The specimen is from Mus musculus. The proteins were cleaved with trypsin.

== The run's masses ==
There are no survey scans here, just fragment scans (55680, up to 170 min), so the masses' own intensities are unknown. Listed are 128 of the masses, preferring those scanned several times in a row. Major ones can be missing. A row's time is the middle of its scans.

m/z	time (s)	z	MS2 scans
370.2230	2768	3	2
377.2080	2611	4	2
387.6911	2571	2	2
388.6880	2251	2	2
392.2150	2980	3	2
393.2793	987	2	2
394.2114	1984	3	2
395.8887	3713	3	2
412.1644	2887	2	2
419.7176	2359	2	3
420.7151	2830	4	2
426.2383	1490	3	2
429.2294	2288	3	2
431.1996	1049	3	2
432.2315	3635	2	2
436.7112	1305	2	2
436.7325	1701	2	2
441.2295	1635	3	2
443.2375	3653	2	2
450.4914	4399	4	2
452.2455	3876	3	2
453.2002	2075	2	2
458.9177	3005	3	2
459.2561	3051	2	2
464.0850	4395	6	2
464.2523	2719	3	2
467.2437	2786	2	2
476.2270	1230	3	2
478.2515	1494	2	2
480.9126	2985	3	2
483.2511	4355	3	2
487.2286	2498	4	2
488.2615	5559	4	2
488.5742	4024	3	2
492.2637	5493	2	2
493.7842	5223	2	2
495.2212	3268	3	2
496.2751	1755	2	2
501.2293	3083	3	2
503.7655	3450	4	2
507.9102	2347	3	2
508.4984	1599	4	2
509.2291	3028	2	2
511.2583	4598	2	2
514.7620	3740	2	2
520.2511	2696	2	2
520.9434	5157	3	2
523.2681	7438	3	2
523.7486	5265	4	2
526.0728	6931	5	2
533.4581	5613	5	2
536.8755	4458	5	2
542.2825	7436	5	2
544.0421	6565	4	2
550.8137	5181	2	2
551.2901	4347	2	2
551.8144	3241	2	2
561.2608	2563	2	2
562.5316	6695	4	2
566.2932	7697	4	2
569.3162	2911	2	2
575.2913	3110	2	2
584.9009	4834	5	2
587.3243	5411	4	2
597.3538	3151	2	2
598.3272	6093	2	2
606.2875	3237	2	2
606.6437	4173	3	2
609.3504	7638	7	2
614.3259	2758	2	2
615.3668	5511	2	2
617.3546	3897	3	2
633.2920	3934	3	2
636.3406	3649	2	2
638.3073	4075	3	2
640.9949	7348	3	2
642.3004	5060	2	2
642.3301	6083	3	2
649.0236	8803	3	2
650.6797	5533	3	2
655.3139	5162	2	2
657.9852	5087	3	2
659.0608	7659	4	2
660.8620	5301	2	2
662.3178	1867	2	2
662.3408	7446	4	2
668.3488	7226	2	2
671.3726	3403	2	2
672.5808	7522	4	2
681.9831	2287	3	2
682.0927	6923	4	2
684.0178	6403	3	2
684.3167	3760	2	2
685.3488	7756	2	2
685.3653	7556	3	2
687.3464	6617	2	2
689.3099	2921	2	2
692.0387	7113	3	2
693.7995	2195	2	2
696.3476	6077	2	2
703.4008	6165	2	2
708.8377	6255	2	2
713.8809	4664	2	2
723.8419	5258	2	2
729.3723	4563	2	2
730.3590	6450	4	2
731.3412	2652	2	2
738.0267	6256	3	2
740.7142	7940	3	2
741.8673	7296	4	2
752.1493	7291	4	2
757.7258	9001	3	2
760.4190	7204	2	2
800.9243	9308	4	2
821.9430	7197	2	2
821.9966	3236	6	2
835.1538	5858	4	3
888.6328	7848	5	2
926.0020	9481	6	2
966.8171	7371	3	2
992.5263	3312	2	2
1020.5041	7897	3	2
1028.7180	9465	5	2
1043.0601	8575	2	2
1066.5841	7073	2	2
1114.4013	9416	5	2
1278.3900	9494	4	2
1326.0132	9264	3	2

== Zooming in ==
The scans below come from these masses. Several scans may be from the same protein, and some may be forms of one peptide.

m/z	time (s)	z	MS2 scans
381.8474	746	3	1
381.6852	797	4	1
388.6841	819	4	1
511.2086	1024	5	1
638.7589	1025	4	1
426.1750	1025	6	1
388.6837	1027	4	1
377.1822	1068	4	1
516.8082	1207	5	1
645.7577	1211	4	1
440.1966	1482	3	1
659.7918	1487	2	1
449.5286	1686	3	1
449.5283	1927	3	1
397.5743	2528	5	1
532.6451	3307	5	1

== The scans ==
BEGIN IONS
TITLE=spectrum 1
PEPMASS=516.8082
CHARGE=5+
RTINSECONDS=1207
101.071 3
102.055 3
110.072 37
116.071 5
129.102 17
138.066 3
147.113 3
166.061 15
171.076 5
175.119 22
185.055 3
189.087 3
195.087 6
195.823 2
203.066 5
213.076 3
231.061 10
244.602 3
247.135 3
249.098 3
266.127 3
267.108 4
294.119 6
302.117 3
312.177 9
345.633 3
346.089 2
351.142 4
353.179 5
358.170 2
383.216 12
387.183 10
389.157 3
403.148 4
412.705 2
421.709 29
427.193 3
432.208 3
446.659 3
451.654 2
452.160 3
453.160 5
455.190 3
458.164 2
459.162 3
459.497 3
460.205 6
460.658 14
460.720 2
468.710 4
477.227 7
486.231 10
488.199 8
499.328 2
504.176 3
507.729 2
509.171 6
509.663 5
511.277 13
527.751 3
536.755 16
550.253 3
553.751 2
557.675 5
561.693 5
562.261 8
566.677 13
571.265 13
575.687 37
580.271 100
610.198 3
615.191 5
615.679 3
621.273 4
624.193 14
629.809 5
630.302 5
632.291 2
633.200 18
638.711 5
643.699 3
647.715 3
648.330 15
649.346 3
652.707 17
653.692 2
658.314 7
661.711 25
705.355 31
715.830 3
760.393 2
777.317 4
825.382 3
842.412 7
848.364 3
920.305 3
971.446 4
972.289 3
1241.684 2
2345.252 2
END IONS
Putative IDs:
- (fo)-HQGHSDDDDDDGVSTEHGHQAHR: very likely, 90%
Assignments:
101.071 → imm. Q
102.055 → imm. E
110.072 → imm. H
138.066 → a1
166.061 → b1
171.076 → ST-H2O internal
175.119 → y1
185.055 → SD-H2O internal
189.087 → ST internal
195.087 → GH internal
203.066 → SD internal
231.061 → DD internal
244.602 → b4++
249.098 → EH-H2O internal
266.127 → a2
267.108 → EH internal
294.119 → b2
312.177 → y2
345.633 → b6++
346.089 → DDD internal
351.142 → b3
353.179 → y6++
358.170 → y9+++
383.216 → y3
387.183 → y10+++
403.148 → b7++
421.709 → y7++
451.654 → b8-H2O++
455.190 → STEH internal
460.205 → a4
460.658 → b8++
477.227 → y8-H2O++
486.231 → y8++
488.199 → b4
509.171 → b9-H2O++
509.663 → b9-NH3++
511.277 → y4
527.751 → y9-H2O++
536.755 → y9++
566.677 → b10-H2O++
571.265 → y10-H2O++
575.687 → b10++
580.271 → y10++
624.193 → b11-H2O++
629.809 → y11++
633.200 → b11++
648.330 → y5
652.707 → b12-H2O++
658.314 → y12++
661.711 → b12++
705.355 → y6
715.830 → y13++
825.382 → y7-NH3
842.412 → y7
920.305 → b8
971.446 → y8

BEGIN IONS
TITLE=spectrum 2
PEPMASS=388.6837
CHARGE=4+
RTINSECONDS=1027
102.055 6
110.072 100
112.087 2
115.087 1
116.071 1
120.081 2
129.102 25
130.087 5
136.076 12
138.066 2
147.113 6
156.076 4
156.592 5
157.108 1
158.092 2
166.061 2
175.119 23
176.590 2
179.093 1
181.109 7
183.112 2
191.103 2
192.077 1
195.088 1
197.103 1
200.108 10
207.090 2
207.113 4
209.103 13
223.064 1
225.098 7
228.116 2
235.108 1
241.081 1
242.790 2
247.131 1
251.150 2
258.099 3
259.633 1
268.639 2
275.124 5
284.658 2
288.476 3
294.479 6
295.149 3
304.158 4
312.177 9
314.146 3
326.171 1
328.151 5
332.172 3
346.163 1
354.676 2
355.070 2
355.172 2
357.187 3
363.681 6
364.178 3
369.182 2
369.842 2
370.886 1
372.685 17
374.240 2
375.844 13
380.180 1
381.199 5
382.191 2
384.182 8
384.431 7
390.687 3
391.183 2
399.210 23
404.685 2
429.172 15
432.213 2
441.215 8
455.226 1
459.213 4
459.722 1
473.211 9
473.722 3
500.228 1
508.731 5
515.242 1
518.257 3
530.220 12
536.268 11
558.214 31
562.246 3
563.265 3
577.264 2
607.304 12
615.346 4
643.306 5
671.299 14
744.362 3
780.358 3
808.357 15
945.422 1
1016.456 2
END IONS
Putative IDs:
- (fo)-ERDELHHAHSHR: very likely, 90%
Assignments:
102.055 → imm. E
110.072 → imm. H
112.087 → imm. R-NH3
156.592 → y2++
157.108 → y1-H2O
158.092 → y1-NH3
175.119 → y1
181.109 → HA-CO internal
191.103 → y3-H2O++
197.103 → HS-CO internal
200.108 → y3++
209.103 → HA internal
225.098 → HS internal
247.131 → HH-CO internal
251.150 → LH internal
259.633 → y4-H2O++
268.639 → y4++
275.124 → HH internal
294.479 → y7+++
295.149 → y2-NH3
304.158 → y5++
312.177 → y2
314.146 → b2
332.172 → y8+++
346.163 → HHA internal
363.681 → y6-H2O++
372.685 → y6++
381.199 → y3-H2O
384.182 → parent-H2O++++
384.431 → parent-NH3++++
399.210 → y3
404.685 → b6++
429.172 → b3
432.213 → y7-H2O++
441.215 → y7++
473.211 → b7++
508.731 → b8++
518.257 → y4-H2O
530.220 → a4
536.268 → y4
558.214 → b4
577.264 → b9++
607.304 → y5
643.306 → a5
671.299 → b5
744.362 → y6
780.358 → a6
808.357 → b6
945.422 → b7
1016.456 → b8

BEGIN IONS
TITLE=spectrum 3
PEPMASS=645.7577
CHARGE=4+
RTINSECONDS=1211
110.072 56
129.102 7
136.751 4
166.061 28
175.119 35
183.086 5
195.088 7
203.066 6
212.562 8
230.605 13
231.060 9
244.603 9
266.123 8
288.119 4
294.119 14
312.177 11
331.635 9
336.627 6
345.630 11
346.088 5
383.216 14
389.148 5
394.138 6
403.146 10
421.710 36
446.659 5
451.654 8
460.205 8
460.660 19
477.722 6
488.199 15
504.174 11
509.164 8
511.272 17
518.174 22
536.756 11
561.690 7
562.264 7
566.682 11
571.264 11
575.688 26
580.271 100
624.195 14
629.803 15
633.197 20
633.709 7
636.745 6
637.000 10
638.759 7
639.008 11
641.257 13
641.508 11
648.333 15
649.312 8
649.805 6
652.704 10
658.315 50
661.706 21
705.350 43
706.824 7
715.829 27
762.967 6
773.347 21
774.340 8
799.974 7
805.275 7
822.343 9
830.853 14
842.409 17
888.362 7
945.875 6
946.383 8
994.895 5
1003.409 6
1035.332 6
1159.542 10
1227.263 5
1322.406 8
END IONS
Same neutral mass as scan 1, in a different charge state and at about the same time. Recurring here: scan 1's y6, y7, y7++, y9++, y10++, y11++, y12++ and y13++.
Putative IDs:
- (fo)-HQGHSDDDDDDGVSTEHGHQAHR: very likely, 85%
Assignments:
110.072 → imm. H
166.061 → b1
175.119 → y1
195.088 → GH internal
203.066 → SD internal
231.060 → DD internal
244.603 → b4++
266.123 → a2
288.119 → b5++
294.119 → b2
312.177 → y2
336.627 → b6-H2O++
345.630 → b6++
346.088 → DDD internal
383.216 → y3
394.138 → b7-H2O++
403.146 → b7++
421.710 → y7++
451.654 → b8-H2O++
460.205 → a4
460.660 → b8++
477.722 → y8-NH3++
488.199 → b4
509.164 → b9-H2O++
511.272 → y4
518.174 → b9++
536.756 → y9++
566.682 → b10-H2O++
571.264 → y10-H2O++
575.688 → b10++
580.271 → y10++
624.195 → b11-H2O++
629.803 → y11++
633.197 → b11++
641.257 → parent-H2O++++
641.508 → parent-NH3++++
648.333 → y5
649.312 → y12-H2O++
649.805 → y12-NH3++
652.704 → b12-H2O++
658.315 → y12++
661.706 → b12++
705.350 → y6
706.824 → y13-H2O++
715.829 → y13++
762.967 → y21+++
773.347 → y14++
805.275 → b7
822.343 → y15-NH3++
830.853 → y15++
842.409 → y7
888.362 → y16++
945.875 → y17++
946.383 → y17++ 13C
994.895 → y18-NH3++
1003.409 → y18++
1035.332 → b9
1159.542 → y10
1322.406 → b12

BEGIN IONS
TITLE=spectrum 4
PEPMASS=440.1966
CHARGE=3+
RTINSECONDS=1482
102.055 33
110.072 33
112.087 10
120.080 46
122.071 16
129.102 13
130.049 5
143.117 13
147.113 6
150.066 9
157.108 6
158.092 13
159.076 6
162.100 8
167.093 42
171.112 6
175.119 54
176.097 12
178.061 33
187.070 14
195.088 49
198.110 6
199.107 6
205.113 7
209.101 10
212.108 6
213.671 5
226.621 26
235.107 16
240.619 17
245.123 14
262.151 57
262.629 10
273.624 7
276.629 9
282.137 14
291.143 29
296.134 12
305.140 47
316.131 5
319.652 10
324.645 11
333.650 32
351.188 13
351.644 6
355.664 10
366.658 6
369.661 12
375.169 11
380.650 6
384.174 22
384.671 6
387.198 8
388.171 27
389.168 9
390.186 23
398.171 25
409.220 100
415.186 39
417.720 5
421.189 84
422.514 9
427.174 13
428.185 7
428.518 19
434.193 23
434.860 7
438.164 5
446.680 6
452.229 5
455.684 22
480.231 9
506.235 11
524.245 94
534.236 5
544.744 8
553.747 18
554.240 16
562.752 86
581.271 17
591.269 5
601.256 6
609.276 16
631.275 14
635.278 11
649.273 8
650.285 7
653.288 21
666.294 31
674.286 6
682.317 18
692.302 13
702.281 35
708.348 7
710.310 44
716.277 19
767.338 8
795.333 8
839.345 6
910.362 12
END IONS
Putative IDs:
- GHREEGEDFSR: near certain, 99%
Assignments:
102.055 → imm. E
110.072 → imm. H
112.087 → imm. R-NH3
120.080 → imm. F
157.108 → y1-H2O
158.092 → y1-NH3
159.076 → EG-CO internal
167.093 → a2
175.119 → y1
176.097 → b3++
187.070 → EG internal
195.088 → b2
205.113 → y3++
235.107 → FS internal
240.619 → b4++
245.123 → y2-NH3
262.151 → y2
262.629 → y4++
296.134 → b5-H2O++
305.140 → b5++
324.645 → b6-H2O++
333.650 → b6++
351.188 → b3
389.168 → b7-H2O++
398.171 → b7++
409.220 → y3
421.189 → y10+++
434.193 → parent-H2O+++
446.680 → b8-H2O++
455.684 → b8++
480.231 → b4
506.235 → y4-H2O
524.245 → y4
553.747 → y9-H2O++
554.240 → y9-NH3++
562.752 → y9++
591.269 → b5-H2O
609.276 → b5
631.275 → y10++
635.278 → y5-H2O
649.273 → b6-NH3
653.288 → y5
666.294 → b6
692.302 → y6-H2O
710.310 → y6
767.338 → a7
795.333 → b7
839.345 → y7
910.362 → b8

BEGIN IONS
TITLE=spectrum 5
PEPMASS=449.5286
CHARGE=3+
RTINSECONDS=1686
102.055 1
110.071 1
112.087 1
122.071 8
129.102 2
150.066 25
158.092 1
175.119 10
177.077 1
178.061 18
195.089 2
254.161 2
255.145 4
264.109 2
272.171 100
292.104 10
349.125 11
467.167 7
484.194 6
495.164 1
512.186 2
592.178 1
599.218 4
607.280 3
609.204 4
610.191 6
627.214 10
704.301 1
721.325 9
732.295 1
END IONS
Putative IDs:
- GHREEGEDFS(fo)R: long shot, 35%
Assignments:
102.055 → imm. E
110.071 → imm. H
112.087 → imm. R-NH3
158.092 → y1-NH3
175.119 → y1
177.077 → b2-H2O
195.089 → b2

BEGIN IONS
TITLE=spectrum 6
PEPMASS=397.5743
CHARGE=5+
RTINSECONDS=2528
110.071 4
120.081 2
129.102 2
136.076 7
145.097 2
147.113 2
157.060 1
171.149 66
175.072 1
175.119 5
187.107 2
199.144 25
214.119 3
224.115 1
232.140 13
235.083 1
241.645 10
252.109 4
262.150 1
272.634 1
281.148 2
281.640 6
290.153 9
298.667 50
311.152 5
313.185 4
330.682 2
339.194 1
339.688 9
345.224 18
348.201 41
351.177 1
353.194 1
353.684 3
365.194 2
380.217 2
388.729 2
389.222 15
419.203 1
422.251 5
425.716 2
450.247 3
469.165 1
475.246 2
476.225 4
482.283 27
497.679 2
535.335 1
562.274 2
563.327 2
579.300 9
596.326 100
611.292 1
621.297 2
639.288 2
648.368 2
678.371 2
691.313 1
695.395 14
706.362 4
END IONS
Putative IDs:
- SHSHEDEDGIVSSEYHR: very likely, 90%
Assignments:
110.071 → imm. H
136.076 → imm. Y
175.119 → y1
469.165 → b8++
475.246 → y3
497.679 → b9++
691.313 → y5
Probable co-eluting peptide: RFDGYVSDSATNKK [z=4] - y1 147.113, b3 419.203, b4 476.225, b5 639.288, y6 648.368

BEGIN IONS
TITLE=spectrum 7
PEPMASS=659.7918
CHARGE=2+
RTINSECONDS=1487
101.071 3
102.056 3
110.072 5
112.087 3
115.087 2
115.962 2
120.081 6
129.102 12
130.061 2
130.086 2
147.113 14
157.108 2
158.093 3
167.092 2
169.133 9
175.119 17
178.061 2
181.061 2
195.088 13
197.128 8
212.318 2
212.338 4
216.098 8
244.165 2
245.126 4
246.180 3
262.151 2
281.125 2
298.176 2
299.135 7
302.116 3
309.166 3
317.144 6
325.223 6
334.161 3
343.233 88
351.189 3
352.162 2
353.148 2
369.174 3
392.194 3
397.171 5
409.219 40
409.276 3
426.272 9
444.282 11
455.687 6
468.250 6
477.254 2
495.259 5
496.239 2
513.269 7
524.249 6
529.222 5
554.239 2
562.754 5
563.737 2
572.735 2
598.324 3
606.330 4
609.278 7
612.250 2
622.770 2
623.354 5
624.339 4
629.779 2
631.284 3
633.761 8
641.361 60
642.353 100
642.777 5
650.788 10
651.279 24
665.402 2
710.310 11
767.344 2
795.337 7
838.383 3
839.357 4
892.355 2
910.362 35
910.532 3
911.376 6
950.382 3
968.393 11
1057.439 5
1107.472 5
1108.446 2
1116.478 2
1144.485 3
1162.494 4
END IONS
Same neutral mass as scan 4, in a different charge state and at about the same time. Shared peaks include that scan's y1, y2, y3, y4, y6, y7, y9++ and y10++.
Putative IDs:
- GHREEGEDFSR: near certain, 99%
Assignments:
102.056 → imm. E
110.072 → imm. H
112.087 → imm. R-NH3
120.081 → imm. F
157.108 → y1-H2O
158.093 → y1-NH3
167.092 → a2
175.119 → y1
195.088 → b2
245.126 → y2-NH3
262.151 → y2
334.161 → b3-NH3
351.189 → b3
392.194 → y3-NH3
409.219 → y3
455.687 → b8++
524.249 → y4
529.222 → b9++
554.239 → y9-NH3++
562.754 → y9++
563.737 → b10-H2O++
572.735 → b10++
609.278 → b5
622.770 → y10-NH3++
631.284 → y10++
650.788 → parent-H2O++
651.279 → parent-NH3++
710.310 → y6
767.344 → a7
795.337 → b7
839.357 → y7
892.355 → b8-H2O
910.362 → b8
950.382 → y8-H2O
968.393 → y8
1057.439 → b9
1107.472 → y9-NH3
1116.478 → a10
1144.485 → b10

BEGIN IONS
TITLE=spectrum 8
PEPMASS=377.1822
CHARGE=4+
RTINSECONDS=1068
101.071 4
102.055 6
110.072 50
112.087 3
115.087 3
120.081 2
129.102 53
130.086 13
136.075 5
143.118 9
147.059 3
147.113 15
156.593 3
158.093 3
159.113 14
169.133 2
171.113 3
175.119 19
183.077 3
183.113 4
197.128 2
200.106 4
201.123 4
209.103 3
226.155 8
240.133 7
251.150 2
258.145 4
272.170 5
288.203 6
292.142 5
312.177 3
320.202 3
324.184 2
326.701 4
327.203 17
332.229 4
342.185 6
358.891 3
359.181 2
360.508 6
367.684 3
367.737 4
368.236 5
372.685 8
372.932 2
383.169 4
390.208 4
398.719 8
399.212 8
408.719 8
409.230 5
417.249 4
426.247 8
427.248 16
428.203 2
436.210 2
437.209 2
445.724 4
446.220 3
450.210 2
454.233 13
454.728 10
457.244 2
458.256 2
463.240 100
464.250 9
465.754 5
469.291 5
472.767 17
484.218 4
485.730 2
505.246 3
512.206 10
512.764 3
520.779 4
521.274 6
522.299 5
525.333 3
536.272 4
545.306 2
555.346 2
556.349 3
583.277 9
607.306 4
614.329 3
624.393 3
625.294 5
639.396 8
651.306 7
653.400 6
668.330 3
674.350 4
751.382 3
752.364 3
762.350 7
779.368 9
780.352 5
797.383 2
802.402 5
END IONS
Compared with scan 2, this peptide measures about 46.01 Da lighter. The peaks in common include scan 2's y1, y2, y2++, y3, y3++, y4, y5 and y6++. Shifted by that mass, divided by the ion's charge: that scan's b3 to 383.169, b4 to 512.206, b5 to 625.294, b6 to 762.350, b7++ to 450.210.
Putative IDs:
- ERD(-h2o)ELHHAHSHR: toss-up, 50%
- E(-h2o)RDELHHAHSHR: long shot, 15%
- ERDE(-h2o)LHHAHSHR: long shot, 5%
Localization is not certain.
Assignments for the first candidate:
102.055 → a1
110.072 → imm. H
112.087 → imm. R-NH3
156.593 → y2++
158.093 → y1-NH3
175.119 → y1
200.106 → y3++
312.177 → y2
372.685 → y6++
372.932 → parent-NH3++++
383.169 → b3
399.212 → y3
450.210 → b7++
484.218 → a4
485.730 → b8++
512.206 → b4
536.272 → y4
607.306 → y5
625.294 → b5
762.350 → b6

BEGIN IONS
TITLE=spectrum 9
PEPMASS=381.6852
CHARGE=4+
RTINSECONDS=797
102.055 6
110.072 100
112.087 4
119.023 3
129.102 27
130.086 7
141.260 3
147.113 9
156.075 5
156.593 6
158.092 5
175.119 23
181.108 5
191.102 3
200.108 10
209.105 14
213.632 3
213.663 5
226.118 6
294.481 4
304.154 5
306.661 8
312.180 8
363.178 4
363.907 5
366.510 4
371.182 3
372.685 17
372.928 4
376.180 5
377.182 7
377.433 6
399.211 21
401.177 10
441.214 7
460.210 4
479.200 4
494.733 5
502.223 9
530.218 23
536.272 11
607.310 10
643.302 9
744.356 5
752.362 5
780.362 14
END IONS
Relative to scan 2, this peptide measures about 27.99 Da lighter. Recurring here: that scan's y3++, y4, y5, y5++, y6, y6++, y7++ and y7+++. Shifted by that mass, divided by the ion's charge: that scan's b3 to 401.177, b4 to 530.218, b5 to 643.302, b6 to 780.362, b8++ to 494.733.
Putative IDs:
- ERDELHHAHSHR: near certain, 99%
Assignments:
102.055 → a1
110.072 → imm. H
112.087 → imm. R-NH3
156.593 → y2++
158.092 → y1-NH3
175.119 → y1
191.102 → y3-H2O++
200.108 → y3++
294.481 → y7+++
304.154 → y5++
312.180 → y2
372.685 → y6++
377.182 → parent-H2O++++
377.433 → parent-NH3++++
399.211 → y3
401.177 → b3
441.214 → y7++
494.733 → b8++
502.223 → a4
530.218 → b4
536.272 → y4
607.310 → y5
643.302 → b5
744.356 → y6
752.362 → a6
780.362 → b6

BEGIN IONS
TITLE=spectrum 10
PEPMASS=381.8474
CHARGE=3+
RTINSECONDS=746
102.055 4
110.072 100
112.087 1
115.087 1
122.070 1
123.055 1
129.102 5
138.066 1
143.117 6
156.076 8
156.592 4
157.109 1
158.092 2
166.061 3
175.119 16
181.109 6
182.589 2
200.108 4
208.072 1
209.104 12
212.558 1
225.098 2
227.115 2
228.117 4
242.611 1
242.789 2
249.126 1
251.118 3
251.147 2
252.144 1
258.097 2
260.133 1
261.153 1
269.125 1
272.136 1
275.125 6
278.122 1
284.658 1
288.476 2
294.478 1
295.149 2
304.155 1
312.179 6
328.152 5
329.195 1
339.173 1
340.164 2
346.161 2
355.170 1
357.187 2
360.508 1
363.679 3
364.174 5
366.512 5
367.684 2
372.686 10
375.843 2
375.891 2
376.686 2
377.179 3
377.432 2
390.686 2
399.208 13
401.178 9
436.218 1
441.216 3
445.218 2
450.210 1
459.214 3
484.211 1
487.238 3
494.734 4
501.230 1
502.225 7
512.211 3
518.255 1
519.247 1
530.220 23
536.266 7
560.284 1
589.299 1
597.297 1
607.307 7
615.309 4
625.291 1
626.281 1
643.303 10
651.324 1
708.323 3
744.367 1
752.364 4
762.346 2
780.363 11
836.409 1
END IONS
Relative to scan 9, this peptide measures about 380.19 Da lighter. Shared peaks include that scan's b3, b4, b5, b6 and b8++. Shifted by that mass, divided by the ion's charge: scan 9's y4 to 156.076 (y1 here), y5 to 227.115 (y2 here), y6 to 364.174 (y3 here), y6++ to 182.589 (y3++ here), y7++ to 251.118 (y4++ here).
Putative IDs:
- ERDELHHAH: near certain, 99%
Assignments:
102.055 → a1
110.072 → imm. H
112.087 → imm. R-NH3
138.066 → y1-H2O
156.076 → y1
182.589 → y3++
209.104 → y2-H2O
227.115 → y2
251.118 → y4++
269.125 → b2-NH3
272.136 → RD internal
275.125 → HH internal
346.161 → y3-H2O
364.174 → y3
375.843 → parent-H2O+++
390.686 → b6++
401.178 → b3
450.210 → b7-H2O++
459.214 → b7++
494.734 → b8++
501.230 → y4
502.225 → a4
512.211 → b4-H2O
530.220 → b4
615.309 → a5
625.291 → b5-H2O
626.281 → b5-NH3
643.303 → b5
752.364 → a6
762.346 → b6-H2O
780.363 → b6

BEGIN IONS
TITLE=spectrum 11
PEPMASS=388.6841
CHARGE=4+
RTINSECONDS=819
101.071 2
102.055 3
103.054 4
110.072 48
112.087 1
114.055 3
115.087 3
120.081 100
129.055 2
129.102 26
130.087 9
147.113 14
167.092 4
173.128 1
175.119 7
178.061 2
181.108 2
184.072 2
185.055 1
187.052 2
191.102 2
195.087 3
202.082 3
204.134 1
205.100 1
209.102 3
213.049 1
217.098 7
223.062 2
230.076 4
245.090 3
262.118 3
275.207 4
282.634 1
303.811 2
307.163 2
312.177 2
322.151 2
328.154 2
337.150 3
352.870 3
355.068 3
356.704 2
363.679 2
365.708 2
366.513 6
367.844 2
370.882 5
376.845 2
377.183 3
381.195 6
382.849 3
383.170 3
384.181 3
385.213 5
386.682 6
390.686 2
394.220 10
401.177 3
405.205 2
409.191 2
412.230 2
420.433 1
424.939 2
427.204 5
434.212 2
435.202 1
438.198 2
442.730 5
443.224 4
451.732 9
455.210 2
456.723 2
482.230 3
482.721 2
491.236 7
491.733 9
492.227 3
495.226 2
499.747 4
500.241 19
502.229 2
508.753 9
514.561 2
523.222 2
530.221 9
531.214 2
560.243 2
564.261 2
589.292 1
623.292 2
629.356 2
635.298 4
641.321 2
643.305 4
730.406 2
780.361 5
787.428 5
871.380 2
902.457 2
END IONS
Compared with scan 9, this peptide measures about 28.00 Da heavier. Recurring here: scan 9's b3, b4, b5, b6, y1 and y2. Shifted by that mass, divided by the ion's charge: that scan's y3 to 427.204, y4 to 564.261, y5 to 635.298, y6++ to 386.682, y7++ to 455.210.
Putative IDs:
- ERDELHHAHS(fo)HR: very likely, 90%
Assignments:
102.055 → a1
110.072 → imm. H
112.087 → imm. R-NH3
175.119 → y1
205.100 → y3-H2O++
282.634 → y4++
303.811 → y7+++
312.177 → y2
322.151 → b5++
383.170 → b3-H2O
384.181 → parent-H2O++++
386.682 → y6++
390.686 → b6++
401.177 → b3
409.191 → y3-H2O
427.204 → y3
455.210 → y7++
530.221 → b4
564.261 → y4
635.298 → y5
643.305 → b5
780.361 → b6

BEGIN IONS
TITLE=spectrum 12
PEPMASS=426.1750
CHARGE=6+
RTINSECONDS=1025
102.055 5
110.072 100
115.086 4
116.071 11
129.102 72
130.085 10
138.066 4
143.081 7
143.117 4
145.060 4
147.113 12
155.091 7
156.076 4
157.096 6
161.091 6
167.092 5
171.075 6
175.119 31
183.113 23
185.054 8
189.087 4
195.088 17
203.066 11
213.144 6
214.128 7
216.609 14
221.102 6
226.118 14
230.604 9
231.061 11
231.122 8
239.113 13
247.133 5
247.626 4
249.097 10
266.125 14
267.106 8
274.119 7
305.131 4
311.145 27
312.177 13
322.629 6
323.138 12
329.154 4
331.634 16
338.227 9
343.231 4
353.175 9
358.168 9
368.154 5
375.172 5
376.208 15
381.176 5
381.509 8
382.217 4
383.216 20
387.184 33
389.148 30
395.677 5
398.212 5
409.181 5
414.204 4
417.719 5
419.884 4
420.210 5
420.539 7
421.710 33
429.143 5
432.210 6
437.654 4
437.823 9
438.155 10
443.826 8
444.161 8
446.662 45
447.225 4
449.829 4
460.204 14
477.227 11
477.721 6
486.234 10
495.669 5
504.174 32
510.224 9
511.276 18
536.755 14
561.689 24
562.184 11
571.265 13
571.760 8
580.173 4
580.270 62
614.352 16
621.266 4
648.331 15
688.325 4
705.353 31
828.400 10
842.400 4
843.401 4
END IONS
Relative to scan 3, the neutral mass is about 28.00 Da lighter. Shared peaks include that scan's y3, y4, y5, y6, y7, y7++, y9++ and y10++. Shifted by that mass, divided by the ion's charge: scan 3's b2 to 266.125, b4 to 460.204, b4++ to 230.604, b5++ to 274.119, b6++ to 331.634.
Putative IDs:
- HQGHSDDDDDDGVSTEHGHQAHR: near certain, 99%
Assignments:
102.055 → imm. E
110.072 → imm. H
129.102 → GV-CO internal
157.096 → GV internal
161.091 → ST-CO internal
167.092 → GH-CO internal
171.075 → ST-H2O internal
175.119 → y1
185.054 → SD-H2O internal
189.087 → ST internal
195.088 → GH internal
203.066 → SD internal
230.604 → b4++
231.061 → DD internal
239.113 → EH-CO internal
247.626 → y4-NH3++
249.097 → b2-NH3
266.125 → b2
267.106 → EH internal
274.119 → b5++
305.131 → b3-H2O
312.177 → y2
322.629 → b6-H2O++
331.634 → b6++
353.175 → y6++
358.168 → y9+++
368.154 → TEH internal
383.216 → y3
387.184 → y10+++
389.148 → b7++
420.210 → y11+++
421.710 → y7++
432.210 → a4
437.654 → b8-H2O++
438.155 → b8-NH3++
446.662 → b8++
460.204 → b4
477.227 → y8-H2O++
477.721 → y8-NH3++
486.234 → y8++
495.669 → b9-NH3++
504.174 → b9++
511.276 → y4
536.755 → y9++
561.689 → b10++
571.265 → y10-H2O++
571.760 → y10-NH3++
580.270 → y10++
648.331 → y5
688.325 → y6-NH3
705.353 → y6
842.400 → y7
843.401 → y7 13C

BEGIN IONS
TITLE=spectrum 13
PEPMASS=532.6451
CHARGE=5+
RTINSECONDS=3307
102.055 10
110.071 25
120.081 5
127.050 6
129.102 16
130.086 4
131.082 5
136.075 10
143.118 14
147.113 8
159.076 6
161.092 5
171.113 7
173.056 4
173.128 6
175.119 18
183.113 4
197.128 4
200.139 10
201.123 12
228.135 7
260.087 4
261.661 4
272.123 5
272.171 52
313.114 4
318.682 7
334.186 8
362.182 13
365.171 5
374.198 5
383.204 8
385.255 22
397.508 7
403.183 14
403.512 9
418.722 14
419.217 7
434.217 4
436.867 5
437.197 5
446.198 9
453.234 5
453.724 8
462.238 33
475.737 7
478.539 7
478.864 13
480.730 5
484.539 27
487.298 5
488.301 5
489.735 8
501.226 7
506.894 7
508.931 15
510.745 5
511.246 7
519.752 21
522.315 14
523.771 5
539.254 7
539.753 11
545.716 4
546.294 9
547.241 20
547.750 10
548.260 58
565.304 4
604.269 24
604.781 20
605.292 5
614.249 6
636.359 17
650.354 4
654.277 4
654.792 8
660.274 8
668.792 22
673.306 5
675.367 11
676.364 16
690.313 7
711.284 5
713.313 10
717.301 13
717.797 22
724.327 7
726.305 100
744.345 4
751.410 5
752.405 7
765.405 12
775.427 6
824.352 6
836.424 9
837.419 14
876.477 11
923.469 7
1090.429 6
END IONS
Putative IDs:
- (pyro)-QLHGHREHDNEDLGDSAENHLPR: near certain, 99%
Assignments:
102.055 → imm. E
110.071 → imm. H
131.082 → SA-CO internal
143.118 → LG-CO internal
159.076 → SA internal
171.113 → LG internal
173.056 → GD internal
175.119 → y1
197.128 → a2
260.087 → GDS internal
261.661 → y4++
272.171 → y2
318.682 → y5++
334.186 → a3
362.182 → b3
365.171 → b9+++
374.198 → y6-H2O++
383.204 → y6++
385.255 → y3
403.183 → b10+++
418.722 → y7++
446.198 → b11+++
453.234 → y8-H2O++
453.724 → y8-NH3++
462.238 → y8++
480.730 → b8-H2O++
484.539 → b12+++
489.735 → b8++
510.745 → y9-H2O++
519.752 → y9++
522.315 → y4
539.254 → y10-H2O++
539.753 → y10-NH3++
548.260 → y10++
604.269 → b10++
636.359 → y5
660.274 → b11-NH3++
668.792 → b11++
717.301 → b12-H2O++
717.797 → b12-NH3++
726.305 → b12++
765.405 → y6
923.469 → y8

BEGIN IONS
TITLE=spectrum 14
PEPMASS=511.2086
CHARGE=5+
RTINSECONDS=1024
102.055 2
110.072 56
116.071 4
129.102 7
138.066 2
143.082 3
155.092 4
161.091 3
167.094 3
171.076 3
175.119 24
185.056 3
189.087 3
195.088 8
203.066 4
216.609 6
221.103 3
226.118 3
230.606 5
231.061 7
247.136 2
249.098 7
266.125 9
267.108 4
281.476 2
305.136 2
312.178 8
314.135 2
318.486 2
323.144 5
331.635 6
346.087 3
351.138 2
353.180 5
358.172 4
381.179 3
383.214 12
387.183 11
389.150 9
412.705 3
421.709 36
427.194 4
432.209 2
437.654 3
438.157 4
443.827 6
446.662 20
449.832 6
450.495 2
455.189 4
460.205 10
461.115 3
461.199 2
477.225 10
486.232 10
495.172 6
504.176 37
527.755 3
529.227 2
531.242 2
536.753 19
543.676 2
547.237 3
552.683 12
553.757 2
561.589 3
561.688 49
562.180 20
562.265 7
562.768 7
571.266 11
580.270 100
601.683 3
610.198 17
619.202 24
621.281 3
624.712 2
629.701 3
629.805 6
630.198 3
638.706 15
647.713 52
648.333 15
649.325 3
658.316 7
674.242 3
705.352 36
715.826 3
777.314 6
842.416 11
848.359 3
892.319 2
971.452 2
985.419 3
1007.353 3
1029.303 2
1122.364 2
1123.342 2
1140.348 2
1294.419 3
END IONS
Same neutral mass as scan 12, in a different charge state and at about the same time. The peaks in common include scan 12's y6++, y7, y7++, y8++, y9++, y9+++, y10++ and y10+++.
Putative IDs:
- HQGHSDDDDDDGVSTEHGHQAHR: near certain, 99%
Assignments:
102.055 → imm. E
110.072 → imm. H
161.091 → ST-CO internal
167.094 → GH-CO internal
171.076 → ST-H2O internal
175.119 → y1
185.056 → SD-H2O internal
189.087 → ST internal
195.088 → GH internal
203.066 → SD internal
230.606 → b4++
231.061 → DD internal
249.098 → b2-NH3
266.125 → b2
267.108 → EH internal
281.476 → y7+++
305.136 → b3-H2O
312.178 → y2
323.144 → b3
331.635 → b6++
346.087 → DDD internal
353.180 → y6++
358.172 → y9+++
383.214 → y3
387.183 → y10+++
389.150 → b7++
421.709 → y7++
432.209 → a4
437.654 → b8-H2O++
446.662 → b8++
455.189 → STEH internal
460.205 → b4
461.115 → DDDD internal
477.225 → y8-H2O++
486.232 → y8++
495.172 → b9-H2O++
504.176 → b9++
527.755 → y9-H2O++
529.227 → b5-H2O
536.753 → y9++
547.237 → b5
552.683 → b10-H2O++
561.688 → b10++
571.266 → y10-H2O++
580.270 → y10++
610.198 → b11-H2O++
619.202 → b11++
629.805 → y11++
638.706 → b12-H2O++
647.713 → b12++
648.333 → y5
658.316 → y12++
705.352 → y6
715.826 → y13++
842.416 → y7
892.319 → b8
971.452 → y8
1007.353 → b9
1122.364 → b10
1294.419 → b12

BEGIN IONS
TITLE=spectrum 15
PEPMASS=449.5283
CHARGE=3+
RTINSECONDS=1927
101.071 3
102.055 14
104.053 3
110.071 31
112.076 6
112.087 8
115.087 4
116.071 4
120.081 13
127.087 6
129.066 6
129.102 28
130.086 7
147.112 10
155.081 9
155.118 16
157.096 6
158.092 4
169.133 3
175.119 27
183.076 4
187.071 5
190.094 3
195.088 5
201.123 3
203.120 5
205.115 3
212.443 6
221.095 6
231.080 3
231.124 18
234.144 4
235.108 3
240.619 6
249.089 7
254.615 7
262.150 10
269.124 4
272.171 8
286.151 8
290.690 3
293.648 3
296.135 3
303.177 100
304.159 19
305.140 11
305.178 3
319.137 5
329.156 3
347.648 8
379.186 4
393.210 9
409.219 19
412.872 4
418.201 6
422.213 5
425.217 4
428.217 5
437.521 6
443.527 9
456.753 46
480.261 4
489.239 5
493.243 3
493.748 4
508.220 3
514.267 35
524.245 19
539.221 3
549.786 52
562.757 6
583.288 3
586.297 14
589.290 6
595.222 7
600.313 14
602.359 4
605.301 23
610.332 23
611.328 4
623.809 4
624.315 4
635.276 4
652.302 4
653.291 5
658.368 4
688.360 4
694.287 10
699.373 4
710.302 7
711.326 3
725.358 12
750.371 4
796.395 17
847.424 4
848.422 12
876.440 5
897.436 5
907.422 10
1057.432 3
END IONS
Relative to scan 7, the neutral mass is about 27.99 Da heavier. The peaks in common include that scan's y1, y2, y3, y4, y6 and y9++. Moved by the same mass: scan 7's b3 to 379.186.
Putative IDs:
- (fo)-GHREEGEDFSR: likely, 80%
Assignments:
102.055 → imm. E
110.071 → imm. H
112.087 → imm. R-NH3
120.081 → imm. F
158.092 → y1-NH3
175.119 → y1
190.094 → b3++
195.088 → a2
205.115 → y3++
254.615 → b4++
262.150 → y2
319.137 → b5++
347.648 → b6++
379.186 → b3
409.219 → y3
443.527 → parent-H2O+++
508.220 → b4
524.245 → y4
562.757 → y9++
635.276 → y5-H2O
653.291 → y5
694.287 → b6
710.302 → y6

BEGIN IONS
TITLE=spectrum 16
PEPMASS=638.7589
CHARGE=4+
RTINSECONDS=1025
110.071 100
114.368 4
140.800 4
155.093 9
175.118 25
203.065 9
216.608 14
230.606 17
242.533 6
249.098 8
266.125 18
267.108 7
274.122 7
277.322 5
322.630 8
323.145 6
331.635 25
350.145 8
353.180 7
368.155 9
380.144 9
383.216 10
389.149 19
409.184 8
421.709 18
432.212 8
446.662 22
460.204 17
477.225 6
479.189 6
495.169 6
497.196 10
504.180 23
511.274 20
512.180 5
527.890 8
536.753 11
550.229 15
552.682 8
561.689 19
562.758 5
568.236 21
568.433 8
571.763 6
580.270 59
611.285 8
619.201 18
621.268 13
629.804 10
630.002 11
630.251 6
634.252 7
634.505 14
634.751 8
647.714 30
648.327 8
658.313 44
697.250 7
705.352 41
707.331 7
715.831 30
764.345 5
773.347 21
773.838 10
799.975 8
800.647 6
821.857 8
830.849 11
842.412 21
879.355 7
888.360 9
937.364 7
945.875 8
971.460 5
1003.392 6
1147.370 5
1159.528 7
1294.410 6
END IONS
Same neutral mass as scan 14, at another charge and at about the same time. The peaks in common include that scan's y7, y7++, y8, y9++, y10++, y11++, y12++ and y13++.
Putative IDs:
- HQGHSDDDDDDGVSTEHGHQAHR: near certain, 99%
Assignments:
110.071 → imm. H
175.118 → y1
203.065 → SD internal
230.606 → b4++
249.098 → b2-NH3
266.125 → b2
267.108 → EH internal
274.122 → b5++
322.630 → b6-H2O++
323.145 → b3
331.635 → b6++
350.145 → TEH-H2O internal
353.180 → y6++
368.155 → TEH internal
380.144 → b7-H2O++
383.216 → y3
389.149 → b7++
421.709 → y7++
432.212 → a4
446.662 → b8++
460.204 → b4
477.225 → y8-H2O++
495.169 → b9-H2O++
504.180 → b9++
511.274 → y4
536.753 → y9++
552.682 → b10-H2O++
561.689 → b10++
571.763 → y10-NH3++
580.270 → y10++
619.201 → b11++
629.804 → y11++
634.252 → parent-H2O++++
634.505 → parent-NH3++++
634.751 → parent-NH3++++ 13C
647.714 → b12++
648.327 → y5
658.313 → y12++
697.250 → b13++
705.352 → y6
715.831 → y13++
764.345 → y14-H2O++
773.347 → y14++
821.857 → y15-H2O++
830.849 → y15++
842.412 → y7
879.355 → y16-H2O++
888.360 → y16++
937.364 → y17-NH3++
945.875 → y17++
971.460 → y8
1003.392 → y18++
1159.528 → y10
1294.410 → b12

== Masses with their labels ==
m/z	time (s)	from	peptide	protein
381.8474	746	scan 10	ERDELHHAH	Hrc
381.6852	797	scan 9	ERDELHHAHSHR	Hrc
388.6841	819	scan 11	ERDELHHAHS(fo)HR	Hrc
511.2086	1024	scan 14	HQGHSDDDDDDGVSTEHGHQAHR	Hrc
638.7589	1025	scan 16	HQGHSDDDDDDGVSTEHGHQAHR	Hrc
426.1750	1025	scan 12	HQGHSDDDDDDGVSTEHGHQAHR	Hrc
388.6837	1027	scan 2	(fo)-ERDELHHAHSHR	Hrc
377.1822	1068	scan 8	ERD(-h2o)ELHHAHSHR (uncertain)	Hrc, if the peptide is right
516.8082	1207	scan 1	(fo)-HQGHSDDDDDDGVSTEHGHQAHR	Hrc
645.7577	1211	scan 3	(fo)-HQGHSDDDDDDGVSTEHGHQAHR	Hrc
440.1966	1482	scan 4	GHREEGEDFSR	Hrc
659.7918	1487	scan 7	GHREEGEDFSR	Hrc
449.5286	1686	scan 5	GHREEGEDFS(fo)R (only a guess)	Hrc, if the peptide is right
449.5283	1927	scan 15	(fo)-GHREEGEDFSR (uncertain)	Hrc, if the peptide is right
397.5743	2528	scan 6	SHSHEDEDGIVSSEYHR	Hrc
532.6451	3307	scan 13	(pyro)-QLHGHREHDNEDLGDSAENHLPR	Hrc

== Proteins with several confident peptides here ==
- Scans 1, 2, 3, 4, 6, 7, 9, 10, 11, 12, 13, 14 and 16: 6 peptides of Histidine rich calcium binding protein (Hrc, G5E8J6). These scans cover residues 72-82, 114-136, 139-155 and 203-237 of its 738 residues. Scans 5, 8 and 15 may belong here too.